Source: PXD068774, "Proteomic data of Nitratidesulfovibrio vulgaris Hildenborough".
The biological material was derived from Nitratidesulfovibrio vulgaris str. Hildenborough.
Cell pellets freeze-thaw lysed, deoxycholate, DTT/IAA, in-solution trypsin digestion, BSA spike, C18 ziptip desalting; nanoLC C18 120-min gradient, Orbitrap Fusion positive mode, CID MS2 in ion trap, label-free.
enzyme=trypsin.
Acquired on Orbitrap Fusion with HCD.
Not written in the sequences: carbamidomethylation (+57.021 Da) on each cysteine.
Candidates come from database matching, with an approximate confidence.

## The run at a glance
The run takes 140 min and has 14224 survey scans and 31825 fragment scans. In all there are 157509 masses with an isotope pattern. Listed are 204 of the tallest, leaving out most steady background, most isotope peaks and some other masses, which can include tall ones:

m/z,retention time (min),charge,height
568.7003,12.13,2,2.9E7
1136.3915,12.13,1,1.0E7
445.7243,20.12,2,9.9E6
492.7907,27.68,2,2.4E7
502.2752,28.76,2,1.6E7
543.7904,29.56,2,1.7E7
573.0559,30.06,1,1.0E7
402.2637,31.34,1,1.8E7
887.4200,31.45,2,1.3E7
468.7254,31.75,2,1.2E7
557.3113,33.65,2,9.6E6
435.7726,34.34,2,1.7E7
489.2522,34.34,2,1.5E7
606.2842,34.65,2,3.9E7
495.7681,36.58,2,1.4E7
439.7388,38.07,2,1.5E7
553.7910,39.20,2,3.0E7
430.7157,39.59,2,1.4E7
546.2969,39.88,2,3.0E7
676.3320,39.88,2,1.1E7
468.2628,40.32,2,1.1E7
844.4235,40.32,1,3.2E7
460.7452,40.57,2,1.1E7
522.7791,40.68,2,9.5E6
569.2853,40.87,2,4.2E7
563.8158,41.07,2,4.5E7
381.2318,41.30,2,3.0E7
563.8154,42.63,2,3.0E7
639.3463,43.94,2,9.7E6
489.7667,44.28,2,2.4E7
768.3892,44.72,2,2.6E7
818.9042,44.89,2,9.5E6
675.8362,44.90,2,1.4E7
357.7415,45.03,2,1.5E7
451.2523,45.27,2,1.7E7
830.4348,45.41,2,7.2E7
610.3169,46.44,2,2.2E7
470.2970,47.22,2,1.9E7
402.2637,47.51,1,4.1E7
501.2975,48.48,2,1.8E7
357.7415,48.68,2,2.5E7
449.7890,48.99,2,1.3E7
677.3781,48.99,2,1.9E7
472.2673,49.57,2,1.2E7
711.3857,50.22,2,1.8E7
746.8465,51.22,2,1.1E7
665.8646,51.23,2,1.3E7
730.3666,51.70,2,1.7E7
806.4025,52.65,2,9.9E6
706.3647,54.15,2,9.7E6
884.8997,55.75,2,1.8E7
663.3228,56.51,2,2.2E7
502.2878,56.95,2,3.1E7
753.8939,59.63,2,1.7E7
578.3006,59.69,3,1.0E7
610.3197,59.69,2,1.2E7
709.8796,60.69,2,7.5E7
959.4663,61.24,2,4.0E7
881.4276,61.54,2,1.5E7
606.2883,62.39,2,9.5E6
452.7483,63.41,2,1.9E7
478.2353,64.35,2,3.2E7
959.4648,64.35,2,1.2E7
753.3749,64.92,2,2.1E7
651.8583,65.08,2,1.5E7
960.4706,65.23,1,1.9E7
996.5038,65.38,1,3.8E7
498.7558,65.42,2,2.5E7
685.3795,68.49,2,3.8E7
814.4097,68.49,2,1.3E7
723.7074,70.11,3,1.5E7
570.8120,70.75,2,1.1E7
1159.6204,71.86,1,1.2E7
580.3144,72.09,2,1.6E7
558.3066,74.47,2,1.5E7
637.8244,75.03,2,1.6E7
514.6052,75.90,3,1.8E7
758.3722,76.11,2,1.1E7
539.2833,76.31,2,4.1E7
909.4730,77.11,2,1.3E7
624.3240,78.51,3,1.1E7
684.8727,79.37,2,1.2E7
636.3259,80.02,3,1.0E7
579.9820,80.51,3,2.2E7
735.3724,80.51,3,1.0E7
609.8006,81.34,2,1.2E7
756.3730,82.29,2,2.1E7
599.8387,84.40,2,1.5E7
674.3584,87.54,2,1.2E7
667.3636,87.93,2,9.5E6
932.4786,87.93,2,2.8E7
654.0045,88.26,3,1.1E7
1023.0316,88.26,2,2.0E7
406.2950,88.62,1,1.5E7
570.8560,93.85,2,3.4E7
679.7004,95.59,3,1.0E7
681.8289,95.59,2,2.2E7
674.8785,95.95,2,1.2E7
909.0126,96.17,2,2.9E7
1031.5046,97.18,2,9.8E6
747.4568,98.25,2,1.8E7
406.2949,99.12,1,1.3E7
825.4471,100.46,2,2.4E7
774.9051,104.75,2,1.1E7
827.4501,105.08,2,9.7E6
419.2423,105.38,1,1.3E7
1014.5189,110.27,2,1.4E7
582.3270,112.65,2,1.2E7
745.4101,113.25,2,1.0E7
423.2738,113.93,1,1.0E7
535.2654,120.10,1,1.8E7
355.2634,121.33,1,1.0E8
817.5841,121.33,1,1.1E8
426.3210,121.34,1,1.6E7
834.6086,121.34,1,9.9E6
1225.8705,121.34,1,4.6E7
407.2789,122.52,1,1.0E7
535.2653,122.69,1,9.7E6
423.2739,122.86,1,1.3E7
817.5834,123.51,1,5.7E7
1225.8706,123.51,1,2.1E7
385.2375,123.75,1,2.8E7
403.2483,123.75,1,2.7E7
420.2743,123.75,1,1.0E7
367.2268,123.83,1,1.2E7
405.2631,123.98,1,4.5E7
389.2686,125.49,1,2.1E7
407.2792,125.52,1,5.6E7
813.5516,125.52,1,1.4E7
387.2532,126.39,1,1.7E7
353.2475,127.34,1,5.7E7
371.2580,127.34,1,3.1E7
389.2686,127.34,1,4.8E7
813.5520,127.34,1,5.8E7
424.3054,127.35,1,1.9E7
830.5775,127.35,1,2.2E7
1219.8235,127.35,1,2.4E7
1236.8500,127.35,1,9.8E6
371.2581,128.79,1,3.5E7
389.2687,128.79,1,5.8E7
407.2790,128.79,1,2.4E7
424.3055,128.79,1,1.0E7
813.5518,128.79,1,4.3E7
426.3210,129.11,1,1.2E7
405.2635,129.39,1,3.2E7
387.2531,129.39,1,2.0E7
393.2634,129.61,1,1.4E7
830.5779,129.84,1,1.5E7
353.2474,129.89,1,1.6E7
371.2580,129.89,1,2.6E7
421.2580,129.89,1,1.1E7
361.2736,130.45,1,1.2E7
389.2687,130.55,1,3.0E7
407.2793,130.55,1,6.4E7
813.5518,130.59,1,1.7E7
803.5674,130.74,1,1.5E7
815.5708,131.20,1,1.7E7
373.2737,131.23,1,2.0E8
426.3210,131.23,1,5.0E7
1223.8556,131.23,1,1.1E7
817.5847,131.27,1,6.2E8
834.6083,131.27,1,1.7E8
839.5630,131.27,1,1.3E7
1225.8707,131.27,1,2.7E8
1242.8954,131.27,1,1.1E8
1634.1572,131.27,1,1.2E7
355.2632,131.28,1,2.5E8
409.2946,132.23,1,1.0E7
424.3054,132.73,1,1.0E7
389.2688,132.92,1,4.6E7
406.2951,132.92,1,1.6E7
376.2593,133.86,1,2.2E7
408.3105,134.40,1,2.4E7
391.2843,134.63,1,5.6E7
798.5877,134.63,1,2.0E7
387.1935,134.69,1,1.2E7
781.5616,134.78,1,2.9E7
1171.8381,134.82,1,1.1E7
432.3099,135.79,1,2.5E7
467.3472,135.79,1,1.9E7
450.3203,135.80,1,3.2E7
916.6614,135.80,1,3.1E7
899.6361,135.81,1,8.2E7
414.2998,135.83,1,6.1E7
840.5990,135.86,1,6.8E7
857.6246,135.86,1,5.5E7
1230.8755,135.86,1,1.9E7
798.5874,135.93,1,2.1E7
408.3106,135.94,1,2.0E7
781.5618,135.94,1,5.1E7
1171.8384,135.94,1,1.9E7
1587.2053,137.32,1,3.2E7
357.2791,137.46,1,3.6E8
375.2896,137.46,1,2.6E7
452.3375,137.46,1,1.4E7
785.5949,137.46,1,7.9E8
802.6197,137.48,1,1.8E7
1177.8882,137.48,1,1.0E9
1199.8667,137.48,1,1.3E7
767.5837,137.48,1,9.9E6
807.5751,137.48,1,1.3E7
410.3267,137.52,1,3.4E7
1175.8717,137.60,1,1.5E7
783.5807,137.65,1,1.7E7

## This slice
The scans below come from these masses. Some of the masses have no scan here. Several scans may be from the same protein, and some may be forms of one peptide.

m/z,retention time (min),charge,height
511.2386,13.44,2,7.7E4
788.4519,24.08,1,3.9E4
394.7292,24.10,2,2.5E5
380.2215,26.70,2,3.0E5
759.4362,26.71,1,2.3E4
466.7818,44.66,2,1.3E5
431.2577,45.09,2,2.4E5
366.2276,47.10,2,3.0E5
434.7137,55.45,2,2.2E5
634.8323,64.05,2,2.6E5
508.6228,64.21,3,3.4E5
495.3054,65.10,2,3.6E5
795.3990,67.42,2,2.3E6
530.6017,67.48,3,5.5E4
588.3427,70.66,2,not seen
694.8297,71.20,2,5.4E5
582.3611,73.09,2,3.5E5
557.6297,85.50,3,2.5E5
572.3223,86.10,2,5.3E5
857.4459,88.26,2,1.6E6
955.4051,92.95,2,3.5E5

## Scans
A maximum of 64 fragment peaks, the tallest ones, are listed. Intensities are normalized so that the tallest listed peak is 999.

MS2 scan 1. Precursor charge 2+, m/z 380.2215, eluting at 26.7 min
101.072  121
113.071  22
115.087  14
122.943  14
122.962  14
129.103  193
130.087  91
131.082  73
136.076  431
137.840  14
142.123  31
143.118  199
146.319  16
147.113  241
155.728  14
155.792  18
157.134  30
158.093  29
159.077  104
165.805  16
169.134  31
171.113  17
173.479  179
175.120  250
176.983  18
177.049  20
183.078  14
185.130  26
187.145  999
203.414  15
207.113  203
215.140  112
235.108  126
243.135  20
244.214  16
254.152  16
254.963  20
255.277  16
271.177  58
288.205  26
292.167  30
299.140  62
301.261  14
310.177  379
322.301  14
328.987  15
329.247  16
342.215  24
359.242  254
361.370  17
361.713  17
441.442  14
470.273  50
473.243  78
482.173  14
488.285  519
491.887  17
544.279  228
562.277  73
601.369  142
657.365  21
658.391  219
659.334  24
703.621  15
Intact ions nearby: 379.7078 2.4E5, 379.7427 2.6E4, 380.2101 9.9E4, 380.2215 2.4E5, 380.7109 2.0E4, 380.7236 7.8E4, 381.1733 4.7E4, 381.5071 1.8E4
Peak labels: 175.120: y1, 288.205: y2, 359.242: y3, 488.285: y4, 601.369: y5, 658.391: y6, 159.077: b2, 158.093: y1-NH3, 271.177: y2-NH3, 342.215: y3-NH3, 470.273: y4-H2O, 254.152: b3-H2O, 131.082: a2
First choice: TGIEAIR
Probability correct: 98%
Next best: none

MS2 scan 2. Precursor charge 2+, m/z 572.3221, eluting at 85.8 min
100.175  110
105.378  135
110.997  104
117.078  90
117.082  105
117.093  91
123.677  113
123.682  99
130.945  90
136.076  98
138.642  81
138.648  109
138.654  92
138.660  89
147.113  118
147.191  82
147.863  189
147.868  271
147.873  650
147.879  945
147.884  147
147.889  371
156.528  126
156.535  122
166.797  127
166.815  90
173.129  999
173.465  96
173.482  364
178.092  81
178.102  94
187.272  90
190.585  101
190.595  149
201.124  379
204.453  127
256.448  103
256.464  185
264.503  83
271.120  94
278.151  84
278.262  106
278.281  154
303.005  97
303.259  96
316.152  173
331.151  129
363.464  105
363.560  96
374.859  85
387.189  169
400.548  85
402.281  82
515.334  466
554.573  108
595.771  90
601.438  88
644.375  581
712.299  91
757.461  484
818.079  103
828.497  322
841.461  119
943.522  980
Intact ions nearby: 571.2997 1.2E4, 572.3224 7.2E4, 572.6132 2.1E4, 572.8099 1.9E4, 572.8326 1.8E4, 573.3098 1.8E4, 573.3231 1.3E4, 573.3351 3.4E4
Peak labels: 515.334: y5, 644.375: y6, 757.461: y7, 828.497: y8, 943.522: y9, 201.124: b2, 316.152: b3, 387.189: b4, 173.129: a2
First choice: SIDALEGLLGR
Probability correct: 99%
Next best: none

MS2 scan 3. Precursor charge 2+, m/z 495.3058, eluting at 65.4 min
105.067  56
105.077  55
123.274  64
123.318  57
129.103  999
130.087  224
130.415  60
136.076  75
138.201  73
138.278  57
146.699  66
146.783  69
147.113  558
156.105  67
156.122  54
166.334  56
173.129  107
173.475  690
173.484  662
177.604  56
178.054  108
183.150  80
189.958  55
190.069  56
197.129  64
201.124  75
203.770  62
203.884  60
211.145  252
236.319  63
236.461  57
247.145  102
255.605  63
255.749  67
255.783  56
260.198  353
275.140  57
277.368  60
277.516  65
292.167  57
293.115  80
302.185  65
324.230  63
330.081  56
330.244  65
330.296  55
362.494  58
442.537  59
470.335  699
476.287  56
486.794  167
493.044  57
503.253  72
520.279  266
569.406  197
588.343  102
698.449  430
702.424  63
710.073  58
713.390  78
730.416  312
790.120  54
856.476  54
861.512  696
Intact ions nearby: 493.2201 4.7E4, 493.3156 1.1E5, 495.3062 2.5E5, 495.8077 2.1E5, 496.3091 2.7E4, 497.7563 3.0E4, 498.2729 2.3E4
Peak labels: 147.113: y1, 260.198: y2, 470.335: y4, 569.406: y5, 698.449: y6, 861.512: y7, 292.167: b2, 520.279: b4, 730.416: b6, 129.103: y1-H2O, 130.087: y1-NH3, 275.140: b2-NH3, 503.253: b4-NH3, 713.390: b6-NH3, 702.424: a6, 486.794: prec-NH3^2+, 183.150: PI-CO internal, 197.129: VP internal, 211.145: PI internal, 293.115: YE internal, 324.230: PII internal, 136.076: imm(Y)
First choice: KYEVPIIK
Probability correct: 99%
Next best: none

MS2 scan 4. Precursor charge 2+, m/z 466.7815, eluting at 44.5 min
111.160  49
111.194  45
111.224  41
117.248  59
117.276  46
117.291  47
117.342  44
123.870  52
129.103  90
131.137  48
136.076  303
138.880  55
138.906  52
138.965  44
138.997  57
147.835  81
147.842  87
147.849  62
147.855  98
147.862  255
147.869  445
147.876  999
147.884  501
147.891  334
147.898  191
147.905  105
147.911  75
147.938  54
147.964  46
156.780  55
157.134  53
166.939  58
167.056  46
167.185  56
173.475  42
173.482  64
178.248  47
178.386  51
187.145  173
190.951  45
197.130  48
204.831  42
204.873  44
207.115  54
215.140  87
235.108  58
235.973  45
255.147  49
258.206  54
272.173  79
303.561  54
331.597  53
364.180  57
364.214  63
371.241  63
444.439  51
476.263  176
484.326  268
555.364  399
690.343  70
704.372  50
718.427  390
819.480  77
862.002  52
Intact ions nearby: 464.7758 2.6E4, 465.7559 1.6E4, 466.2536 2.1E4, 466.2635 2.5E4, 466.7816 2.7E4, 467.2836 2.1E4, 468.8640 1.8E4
Peak labels: 272.173: y2, 371.241: y3, 484.326: y4, 555.364: y5, 718.427: y6, 819.480: y7, 215.140: b2, 255.147: y2-NH3, 197.130: b2-H2O, 187.145: a2, 136.076: imm(Y)
First choice: LTYAIVPR
Probability correct: 99%
Next best: none

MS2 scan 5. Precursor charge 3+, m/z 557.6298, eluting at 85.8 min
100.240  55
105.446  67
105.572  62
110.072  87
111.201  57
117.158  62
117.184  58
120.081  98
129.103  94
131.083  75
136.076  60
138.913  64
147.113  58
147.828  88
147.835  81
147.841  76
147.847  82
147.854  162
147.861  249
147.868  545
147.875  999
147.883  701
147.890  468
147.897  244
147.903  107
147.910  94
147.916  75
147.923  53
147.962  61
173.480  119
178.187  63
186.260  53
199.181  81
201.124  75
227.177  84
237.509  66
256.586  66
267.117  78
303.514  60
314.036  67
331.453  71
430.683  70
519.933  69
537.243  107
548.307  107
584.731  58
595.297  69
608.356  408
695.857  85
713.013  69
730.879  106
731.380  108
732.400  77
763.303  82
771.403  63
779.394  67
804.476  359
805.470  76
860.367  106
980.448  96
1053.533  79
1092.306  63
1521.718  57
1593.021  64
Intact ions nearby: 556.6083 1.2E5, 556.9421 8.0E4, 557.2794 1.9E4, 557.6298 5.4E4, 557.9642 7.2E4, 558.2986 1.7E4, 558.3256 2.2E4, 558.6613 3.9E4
Peak labels: 147.113: y1, 548.307: y6, 595.297: y11^2+, 730.879: y14^2+, 779.394: y15^2+, 519.933: y15^3+, 129.103: y1-H2O, 201.124: y2-NH3, 110.072: imm(H), 120.081: imm(F), 731.380: y14^2+ isotope
First choice: LPASLHFEDISAATAK
Probability correct: 90%
Next best: none

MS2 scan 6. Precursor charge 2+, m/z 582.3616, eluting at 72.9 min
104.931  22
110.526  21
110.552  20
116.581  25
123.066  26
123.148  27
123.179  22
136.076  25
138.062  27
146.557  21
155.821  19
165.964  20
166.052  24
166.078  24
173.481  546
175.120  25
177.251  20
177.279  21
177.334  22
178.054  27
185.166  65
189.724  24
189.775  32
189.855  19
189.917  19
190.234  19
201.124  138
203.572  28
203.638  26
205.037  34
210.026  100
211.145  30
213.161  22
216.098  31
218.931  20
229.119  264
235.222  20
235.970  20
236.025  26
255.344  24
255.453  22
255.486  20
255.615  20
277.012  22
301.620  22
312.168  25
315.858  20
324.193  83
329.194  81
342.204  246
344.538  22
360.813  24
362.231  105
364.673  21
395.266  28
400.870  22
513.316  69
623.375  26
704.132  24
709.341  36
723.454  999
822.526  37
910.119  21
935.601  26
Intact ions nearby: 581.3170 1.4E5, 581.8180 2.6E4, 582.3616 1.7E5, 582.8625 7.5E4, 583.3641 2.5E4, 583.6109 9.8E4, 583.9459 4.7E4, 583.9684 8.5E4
Peak labels: 175.120: y1, 329.194: y3, 513.316: y5, 723.454: y7, 362.231: y7^2+, 822.526: y8, 935.601: y9, 229.119: b2, 342.204: b3, 312.168: y3-NH3, 324.193: b3-H2O, 201.124: a2, 185.166: VL-CO internal, 211.145: PL internal, 213.161: VL internal, 395.266: PLAI internal
First choice: EVLVPLAIPGR
Probability correct: 99%
Next best: none

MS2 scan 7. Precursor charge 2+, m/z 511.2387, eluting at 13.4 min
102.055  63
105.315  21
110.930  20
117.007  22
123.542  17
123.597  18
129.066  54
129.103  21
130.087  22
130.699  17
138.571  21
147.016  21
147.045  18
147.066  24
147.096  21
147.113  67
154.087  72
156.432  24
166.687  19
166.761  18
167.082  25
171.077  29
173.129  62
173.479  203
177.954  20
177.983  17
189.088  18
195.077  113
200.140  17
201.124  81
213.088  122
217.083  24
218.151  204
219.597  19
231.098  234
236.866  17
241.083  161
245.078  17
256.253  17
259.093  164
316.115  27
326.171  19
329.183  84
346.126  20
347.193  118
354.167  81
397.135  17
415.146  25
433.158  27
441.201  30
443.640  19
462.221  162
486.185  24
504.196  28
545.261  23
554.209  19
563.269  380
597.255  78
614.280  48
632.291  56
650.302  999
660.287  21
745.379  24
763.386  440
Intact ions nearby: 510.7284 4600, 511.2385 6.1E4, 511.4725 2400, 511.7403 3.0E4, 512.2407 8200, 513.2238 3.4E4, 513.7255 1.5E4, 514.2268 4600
Peak labels: 147.113: y1, 218.151: y2, 347.193: y3, 462.221: y4, 563.269: y5, 650.302: y6, 763.386: y7, 259.093: b2, 129.103: y1-H2O, 130.087: y1-NH3, 200.140: y2-H2O, 201.124: y2-NH3, 329.183: y3-H2O, 545.261: y5-H2O, 632.291: y6-H2O, 745.379: y7-H2O, 241.083: b2-H2O, 354.167: b3-H2O, 441.201: b4-H2O, 102.055: a1, 231.098: a2, 171.077: ST-H2O internal, 189.088: ST internal, 217.083: TD internal, 245.078: DE internal, 316.115: DEA internal, 346.126: TDE internal, 433.158: STDE internal
First choice: EELSTDEAK
Probability correct: 99%
Next best: none

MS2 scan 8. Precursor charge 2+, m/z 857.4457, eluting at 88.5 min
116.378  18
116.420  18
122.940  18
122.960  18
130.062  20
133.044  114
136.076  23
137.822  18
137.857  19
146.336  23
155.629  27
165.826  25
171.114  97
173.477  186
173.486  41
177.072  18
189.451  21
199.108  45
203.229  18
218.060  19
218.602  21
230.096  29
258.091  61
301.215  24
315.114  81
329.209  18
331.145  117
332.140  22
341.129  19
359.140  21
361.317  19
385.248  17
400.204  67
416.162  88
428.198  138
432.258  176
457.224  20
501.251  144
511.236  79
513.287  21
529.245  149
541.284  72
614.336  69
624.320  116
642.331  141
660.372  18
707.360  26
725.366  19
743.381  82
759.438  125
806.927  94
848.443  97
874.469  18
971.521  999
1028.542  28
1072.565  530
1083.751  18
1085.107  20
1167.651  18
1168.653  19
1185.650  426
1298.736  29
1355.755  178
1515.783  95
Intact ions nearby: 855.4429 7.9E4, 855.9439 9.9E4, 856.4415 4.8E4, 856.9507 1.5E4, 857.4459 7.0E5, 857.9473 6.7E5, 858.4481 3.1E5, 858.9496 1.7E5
Peak labels: 432.258: y4, 660.372: y6, 759.438: y7, 874.469: y8, 971.521: y9, 1072.565: y10, 1185.650: y11, 1298.736: y12, 1355.755: y13, 1515.783: y14, 806.927: y15^2+, 199.108: b2, 359.140: b3, 416.162: b4, 529.245: b5, 642.331: b6, 743.381: b7, 1167.651: y11-H2O, 341.129: b3-H2O, 511.236: b5-H2O, 624.320: b6-H2O, 725.366: b7-H2O, 171.114: a2, 331.145: a3, 501.251: a5, 614.336: a6, 848.443: prec-H2O^2+, 218.060: CG internal, 230.096: PC-CO internal, 258.091: PC internal, 315.114: PCG internal, 385.248: GLLT internal, 428.198: PCGL internal, 541.284: PCGLL internal, 133.044: imm(C(cam)), 1168.653: y11-H2O isotope
First choice: TPCGLLTPDVLDAVSR
Probability correct: 99%
Next best: none

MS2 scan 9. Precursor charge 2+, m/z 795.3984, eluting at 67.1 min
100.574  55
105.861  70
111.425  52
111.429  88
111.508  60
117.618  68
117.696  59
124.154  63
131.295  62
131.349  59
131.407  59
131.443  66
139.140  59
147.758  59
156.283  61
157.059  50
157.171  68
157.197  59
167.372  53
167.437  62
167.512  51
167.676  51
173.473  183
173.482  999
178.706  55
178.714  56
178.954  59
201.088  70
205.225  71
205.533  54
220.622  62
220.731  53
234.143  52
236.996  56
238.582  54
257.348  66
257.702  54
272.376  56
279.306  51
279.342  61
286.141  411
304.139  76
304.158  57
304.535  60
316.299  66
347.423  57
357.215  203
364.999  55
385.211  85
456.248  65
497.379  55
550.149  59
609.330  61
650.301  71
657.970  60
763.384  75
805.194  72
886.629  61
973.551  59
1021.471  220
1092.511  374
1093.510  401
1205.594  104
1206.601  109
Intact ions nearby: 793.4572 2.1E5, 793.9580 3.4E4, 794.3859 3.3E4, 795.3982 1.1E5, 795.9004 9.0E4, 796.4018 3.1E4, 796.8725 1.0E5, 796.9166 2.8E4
Peak labels: 650.301: y6, 763.384: y7, 1021.471: y9, 1092.511: y10, 1205.594: y11, 286.141: b3, 385.211: b4, 357.215: a4, 1093.510: y10 isotope, 1206.601: y11 isotope
First choice: IGDVLAEELSTDEAK
Probability correct: 90%
Next best: none

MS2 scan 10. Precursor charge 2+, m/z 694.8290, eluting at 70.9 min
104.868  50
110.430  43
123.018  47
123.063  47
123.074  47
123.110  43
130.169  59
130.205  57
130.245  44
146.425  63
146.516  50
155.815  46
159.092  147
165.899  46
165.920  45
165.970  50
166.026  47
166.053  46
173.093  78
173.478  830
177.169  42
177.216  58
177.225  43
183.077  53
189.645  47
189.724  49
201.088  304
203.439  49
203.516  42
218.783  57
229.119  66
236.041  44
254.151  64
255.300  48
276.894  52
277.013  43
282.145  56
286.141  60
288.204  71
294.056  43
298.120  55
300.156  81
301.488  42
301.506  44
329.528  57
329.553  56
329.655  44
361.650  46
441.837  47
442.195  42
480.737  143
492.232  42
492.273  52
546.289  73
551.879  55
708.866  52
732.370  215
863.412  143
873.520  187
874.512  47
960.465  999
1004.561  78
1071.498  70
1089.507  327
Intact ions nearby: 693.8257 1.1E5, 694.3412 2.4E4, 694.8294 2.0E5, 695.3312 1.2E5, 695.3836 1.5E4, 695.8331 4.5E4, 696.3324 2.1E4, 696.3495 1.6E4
Peak labels: 288.204: y2, 546.289: y4, 732.370: y5, 863.412: y6, 960.465: y7, 480.737: y7^2+, 1089.507: y8, 201.088: b2, 300.156: b3, 1071.498: y8-H2O, 183.077: b2-H2O, 282.145: b3-H2O, 173.093: a2, 229.119: VE internal, 159.092: imm(W)
First choice: EAVEPMWEELR
Probability correct: 99%
Next best: none

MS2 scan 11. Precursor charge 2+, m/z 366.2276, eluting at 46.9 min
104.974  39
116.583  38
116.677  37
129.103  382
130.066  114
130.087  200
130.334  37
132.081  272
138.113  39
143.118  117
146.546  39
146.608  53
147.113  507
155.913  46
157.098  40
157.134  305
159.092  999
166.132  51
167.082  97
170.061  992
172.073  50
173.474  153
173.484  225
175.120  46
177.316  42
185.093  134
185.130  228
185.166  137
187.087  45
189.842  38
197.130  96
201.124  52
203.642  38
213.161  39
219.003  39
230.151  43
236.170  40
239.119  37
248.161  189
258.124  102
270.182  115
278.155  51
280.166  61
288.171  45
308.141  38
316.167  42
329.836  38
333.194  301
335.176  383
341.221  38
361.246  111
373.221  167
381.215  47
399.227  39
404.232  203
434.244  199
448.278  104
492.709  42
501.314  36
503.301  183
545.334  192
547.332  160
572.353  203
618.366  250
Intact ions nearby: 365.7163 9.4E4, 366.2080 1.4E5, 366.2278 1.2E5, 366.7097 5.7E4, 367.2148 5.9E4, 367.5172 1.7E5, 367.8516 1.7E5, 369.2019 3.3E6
Peak labels: 147.113: y1, 278.155: y2, 335.176: y3, 434.244: y4, 547.332: y5, 618.366: y6, 185.130: b2, 129.103: y1-H2O, 130.087: y1-NH3, 157.134: a2, 270.182: LVG internal, 341.221: ALVG internal
First choice: LALVGMK
Probability correct: 99%
Next best: none

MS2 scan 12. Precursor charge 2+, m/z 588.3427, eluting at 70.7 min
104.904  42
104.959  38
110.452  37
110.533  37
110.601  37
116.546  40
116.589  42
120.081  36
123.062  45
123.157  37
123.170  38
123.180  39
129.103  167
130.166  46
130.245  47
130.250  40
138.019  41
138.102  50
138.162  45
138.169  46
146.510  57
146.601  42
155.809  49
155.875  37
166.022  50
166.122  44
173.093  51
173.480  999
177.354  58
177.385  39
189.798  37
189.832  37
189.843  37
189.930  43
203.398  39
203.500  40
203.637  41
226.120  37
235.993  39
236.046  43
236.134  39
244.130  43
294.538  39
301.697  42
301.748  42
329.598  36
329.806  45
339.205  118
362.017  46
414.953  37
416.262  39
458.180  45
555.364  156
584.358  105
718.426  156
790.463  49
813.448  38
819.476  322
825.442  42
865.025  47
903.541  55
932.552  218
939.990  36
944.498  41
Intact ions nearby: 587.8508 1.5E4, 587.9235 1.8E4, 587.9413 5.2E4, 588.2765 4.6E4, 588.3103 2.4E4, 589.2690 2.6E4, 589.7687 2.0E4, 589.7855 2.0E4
Relative to scan 4, this peptide measures about 243.12 Da heavier. The peaks in common include scan 4's y5, y6 and y7.
Peak labels: 555.364: y5, 718.426: y6, 819.476: y7, 932.552: y8, 244.130: b2, 226.120: b2-H2O, 339.205: b3-H2O
First choice: DKLTYAIVPR
Probability correct: 90%
Next best: none

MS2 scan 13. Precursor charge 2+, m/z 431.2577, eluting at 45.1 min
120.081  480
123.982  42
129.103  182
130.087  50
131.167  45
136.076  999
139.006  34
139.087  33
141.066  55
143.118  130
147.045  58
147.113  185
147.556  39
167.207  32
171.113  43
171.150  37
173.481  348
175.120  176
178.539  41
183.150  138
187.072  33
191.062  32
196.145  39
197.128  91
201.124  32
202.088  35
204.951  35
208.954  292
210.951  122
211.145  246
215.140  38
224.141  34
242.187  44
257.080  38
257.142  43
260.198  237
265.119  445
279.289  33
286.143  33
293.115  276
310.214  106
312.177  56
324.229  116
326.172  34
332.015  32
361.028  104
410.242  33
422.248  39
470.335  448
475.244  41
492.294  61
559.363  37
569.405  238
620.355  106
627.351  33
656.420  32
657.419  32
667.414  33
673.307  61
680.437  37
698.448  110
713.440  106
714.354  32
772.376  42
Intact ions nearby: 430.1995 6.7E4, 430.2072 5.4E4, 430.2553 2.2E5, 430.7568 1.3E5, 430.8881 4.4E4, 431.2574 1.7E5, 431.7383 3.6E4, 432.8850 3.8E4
Relative to scan 3, the neutral mass is about 128.10 Da lighter. Shared peaks include scan 3's y1, y2, y4, y5 and y6.
Peak labels: 147.113: y1, 260.198: y2, 470.335: y4, 569.405: y5, 698.448: y6, 293.115: b2, 129.103: y1-H2O, 130.087: y1-NH3, 242.187: y2-H2O, 680.437: y6-H2O, 265.119: a2, 183.150: PI-CO internal, 197.128: VP internal, 211.145: PI internal, 310.214: VPI internal, 324.229: PII internal, 326.172: EVP internal, 136.076: imm(Y)
First choice: YEVPIIK
Probability correct: 99%
Next best: none

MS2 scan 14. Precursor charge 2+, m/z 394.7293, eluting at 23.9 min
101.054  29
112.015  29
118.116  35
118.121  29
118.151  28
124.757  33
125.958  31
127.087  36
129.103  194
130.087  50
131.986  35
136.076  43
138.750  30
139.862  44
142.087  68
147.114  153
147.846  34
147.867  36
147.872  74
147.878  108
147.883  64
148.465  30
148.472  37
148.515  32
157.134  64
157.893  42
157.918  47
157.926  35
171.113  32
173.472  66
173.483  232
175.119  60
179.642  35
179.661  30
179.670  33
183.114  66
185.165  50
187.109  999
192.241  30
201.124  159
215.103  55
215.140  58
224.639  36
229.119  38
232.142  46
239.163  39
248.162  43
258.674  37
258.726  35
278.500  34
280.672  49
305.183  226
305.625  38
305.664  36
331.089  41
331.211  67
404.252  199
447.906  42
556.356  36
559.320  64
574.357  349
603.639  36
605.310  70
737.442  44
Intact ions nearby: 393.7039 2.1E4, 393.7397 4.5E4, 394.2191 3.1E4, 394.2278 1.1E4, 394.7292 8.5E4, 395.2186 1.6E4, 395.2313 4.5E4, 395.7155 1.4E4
Peak labels: 147.114: y1, 248.162: y2, 305.183: y3, 404.252: y4, 574.357: y6, 215.103: b2, 129.103: y1-H2O, 130.087: y1-NH3, 187.109: a2, 171.113: GL internal
First choice: DVGLVGTK
Probability correct: 99%
Next best: none

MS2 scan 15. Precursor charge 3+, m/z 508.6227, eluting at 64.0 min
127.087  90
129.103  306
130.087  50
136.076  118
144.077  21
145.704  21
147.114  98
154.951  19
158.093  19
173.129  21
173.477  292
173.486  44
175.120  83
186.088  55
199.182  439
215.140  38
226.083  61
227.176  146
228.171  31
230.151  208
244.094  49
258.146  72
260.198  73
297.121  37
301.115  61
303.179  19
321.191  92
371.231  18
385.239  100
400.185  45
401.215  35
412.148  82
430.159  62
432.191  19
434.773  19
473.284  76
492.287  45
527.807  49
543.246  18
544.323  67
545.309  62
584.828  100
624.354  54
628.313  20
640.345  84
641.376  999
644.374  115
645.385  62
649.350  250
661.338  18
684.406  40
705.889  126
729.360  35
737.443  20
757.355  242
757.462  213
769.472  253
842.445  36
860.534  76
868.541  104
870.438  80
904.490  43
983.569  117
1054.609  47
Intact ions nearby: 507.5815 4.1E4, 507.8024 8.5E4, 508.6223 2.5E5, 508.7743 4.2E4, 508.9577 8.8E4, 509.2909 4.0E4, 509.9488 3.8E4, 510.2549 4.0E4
Peak labels: 175.120: y1, 303.179: y3, 473.284: y5, 544.323: y6, 641.376: y7, 321.191: y7^2+, 769.472: y8, 385.239: y8^2+, 868.541: y9, 434.773: y9^2+, 983.569: y10, 492.287: y10^2+, 1054.609: y11, 527.807: y11^2+, 584.828: y12^2+, 649.350: y13^2+, 705.889: y14^2+, 227.176: b2, 158.093: y1-NH3, 624.354: y7-NH3, 640.345: y13-H2O^2+, 199.182: a2, 186.088: NA internal, 226.083: EN-H2O internal, 228.171: VK internal, 244.094: EN internal, 301.115: NAD internal, 400.185: NADV internal, 430.159: ENAD internal
First choice: LLENADVKPAGLGAR
Probability correct: 99%
Next best: none

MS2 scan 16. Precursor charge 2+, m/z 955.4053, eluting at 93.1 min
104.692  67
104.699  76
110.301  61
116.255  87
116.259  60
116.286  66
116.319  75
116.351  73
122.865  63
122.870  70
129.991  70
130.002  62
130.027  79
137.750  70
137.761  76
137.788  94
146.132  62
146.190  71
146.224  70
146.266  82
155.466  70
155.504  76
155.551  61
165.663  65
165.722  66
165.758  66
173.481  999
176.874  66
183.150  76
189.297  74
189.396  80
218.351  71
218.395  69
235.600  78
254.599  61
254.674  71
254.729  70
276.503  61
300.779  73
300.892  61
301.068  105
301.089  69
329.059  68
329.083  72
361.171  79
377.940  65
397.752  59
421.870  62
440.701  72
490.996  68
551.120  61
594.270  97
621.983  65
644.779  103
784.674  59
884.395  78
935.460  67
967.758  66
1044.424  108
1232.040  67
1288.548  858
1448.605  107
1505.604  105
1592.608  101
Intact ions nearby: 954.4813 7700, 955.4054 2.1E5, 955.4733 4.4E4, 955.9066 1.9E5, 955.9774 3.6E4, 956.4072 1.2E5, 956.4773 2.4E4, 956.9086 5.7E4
Peak labels: 884.395: y7, 1044.424: y8, 1288.548: y10, 644.779: y10^2+, 1505.604: y12
First choice: FGISGCPFCCGESYLR
Probability correct: 90%
Next best: none

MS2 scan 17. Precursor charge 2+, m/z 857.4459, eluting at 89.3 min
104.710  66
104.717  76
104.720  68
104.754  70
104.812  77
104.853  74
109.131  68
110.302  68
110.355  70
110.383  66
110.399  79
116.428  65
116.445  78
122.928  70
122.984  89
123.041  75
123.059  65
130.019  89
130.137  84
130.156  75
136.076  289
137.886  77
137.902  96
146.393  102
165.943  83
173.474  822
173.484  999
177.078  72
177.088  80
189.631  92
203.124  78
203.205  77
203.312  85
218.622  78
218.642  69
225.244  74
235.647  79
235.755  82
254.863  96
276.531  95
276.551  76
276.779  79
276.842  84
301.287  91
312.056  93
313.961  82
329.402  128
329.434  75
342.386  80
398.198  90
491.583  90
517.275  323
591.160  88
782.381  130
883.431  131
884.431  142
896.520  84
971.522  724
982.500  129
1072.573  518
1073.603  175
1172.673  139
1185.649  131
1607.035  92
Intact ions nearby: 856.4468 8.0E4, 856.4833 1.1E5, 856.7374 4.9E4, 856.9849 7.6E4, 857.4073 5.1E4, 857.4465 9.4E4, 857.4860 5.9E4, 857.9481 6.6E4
The same precursor as scan 8. The peaks in common include scan 8's y9, y10 and y11.
Peak labels: 971.522: y9, 1072.573: y10, 1185.649: y11
First choice: TPCGLLTPDVLDAVSR
Probability correct: 60%
Next best: none

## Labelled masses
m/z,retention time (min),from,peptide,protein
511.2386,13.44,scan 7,EELSTDEAK,DVU_1597
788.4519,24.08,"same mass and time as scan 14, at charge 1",DVGLVGTK,DVU_1597
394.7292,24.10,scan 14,DVGLVGTK,DVU_1597
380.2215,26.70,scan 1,TGIEAIR,DVU_1597
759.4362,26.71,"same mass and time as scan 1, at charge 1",TGIEAIR,DVU_1597
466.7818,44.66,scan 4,LTYAIVPR,DVU_1597
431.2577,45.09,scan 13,YEVPIIK,DVU_1597
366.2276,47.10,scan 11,LALVGMK,DVU_1597
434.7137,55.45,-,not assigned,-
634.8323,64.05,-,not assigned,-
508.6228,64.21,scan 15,LLENADVKPAGLGAR,gcvT
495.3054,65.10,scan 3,KYEVPIIK,DVU_1597
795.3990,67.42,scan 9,IGDVLAEELSTDEAK,DVU_1597
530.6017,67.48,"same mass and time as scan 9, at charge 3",IGDVLAEELSTDEAK,DVU_1597
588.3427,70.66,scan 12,DKLTYAIVPR,DVU_1597
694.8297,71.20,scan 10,EAVEPMWEELR,DVU_1597
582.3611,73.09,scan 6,EVLVPLAIPGR,gcvT
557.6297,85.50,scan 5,LPASLHFEDISAATAK,gcvT
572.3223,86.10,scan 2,SIDALEGLLGR,gcvT
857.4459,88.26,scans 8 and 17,TPCGLLTPDVLDAVSR,DVU_1597
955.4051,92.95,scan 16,FGISGCPFCCGESYLR,DVU_1597

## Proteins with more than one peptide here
- Scans 1, 3, 4, 7, 8, 9, 10, 11, 12, 13, 14 and 16: 12 peptides of Sulfite reductase, assimilatory-type (DVU_1597, Q05805). These scans cover residues 13-38, 42-49, 56-62, 64-74, 126-149, 166-180 and 207-213 of its 218 residues. Scan 17 may belong here too.
- Scans 2, 5, 6 and 15: 4 peptides of aminomethyltransferase (gcvT, Q72BF2). These scans cover residues 130-145, 153-163, 212-226 and 274-284 of its 362 residues.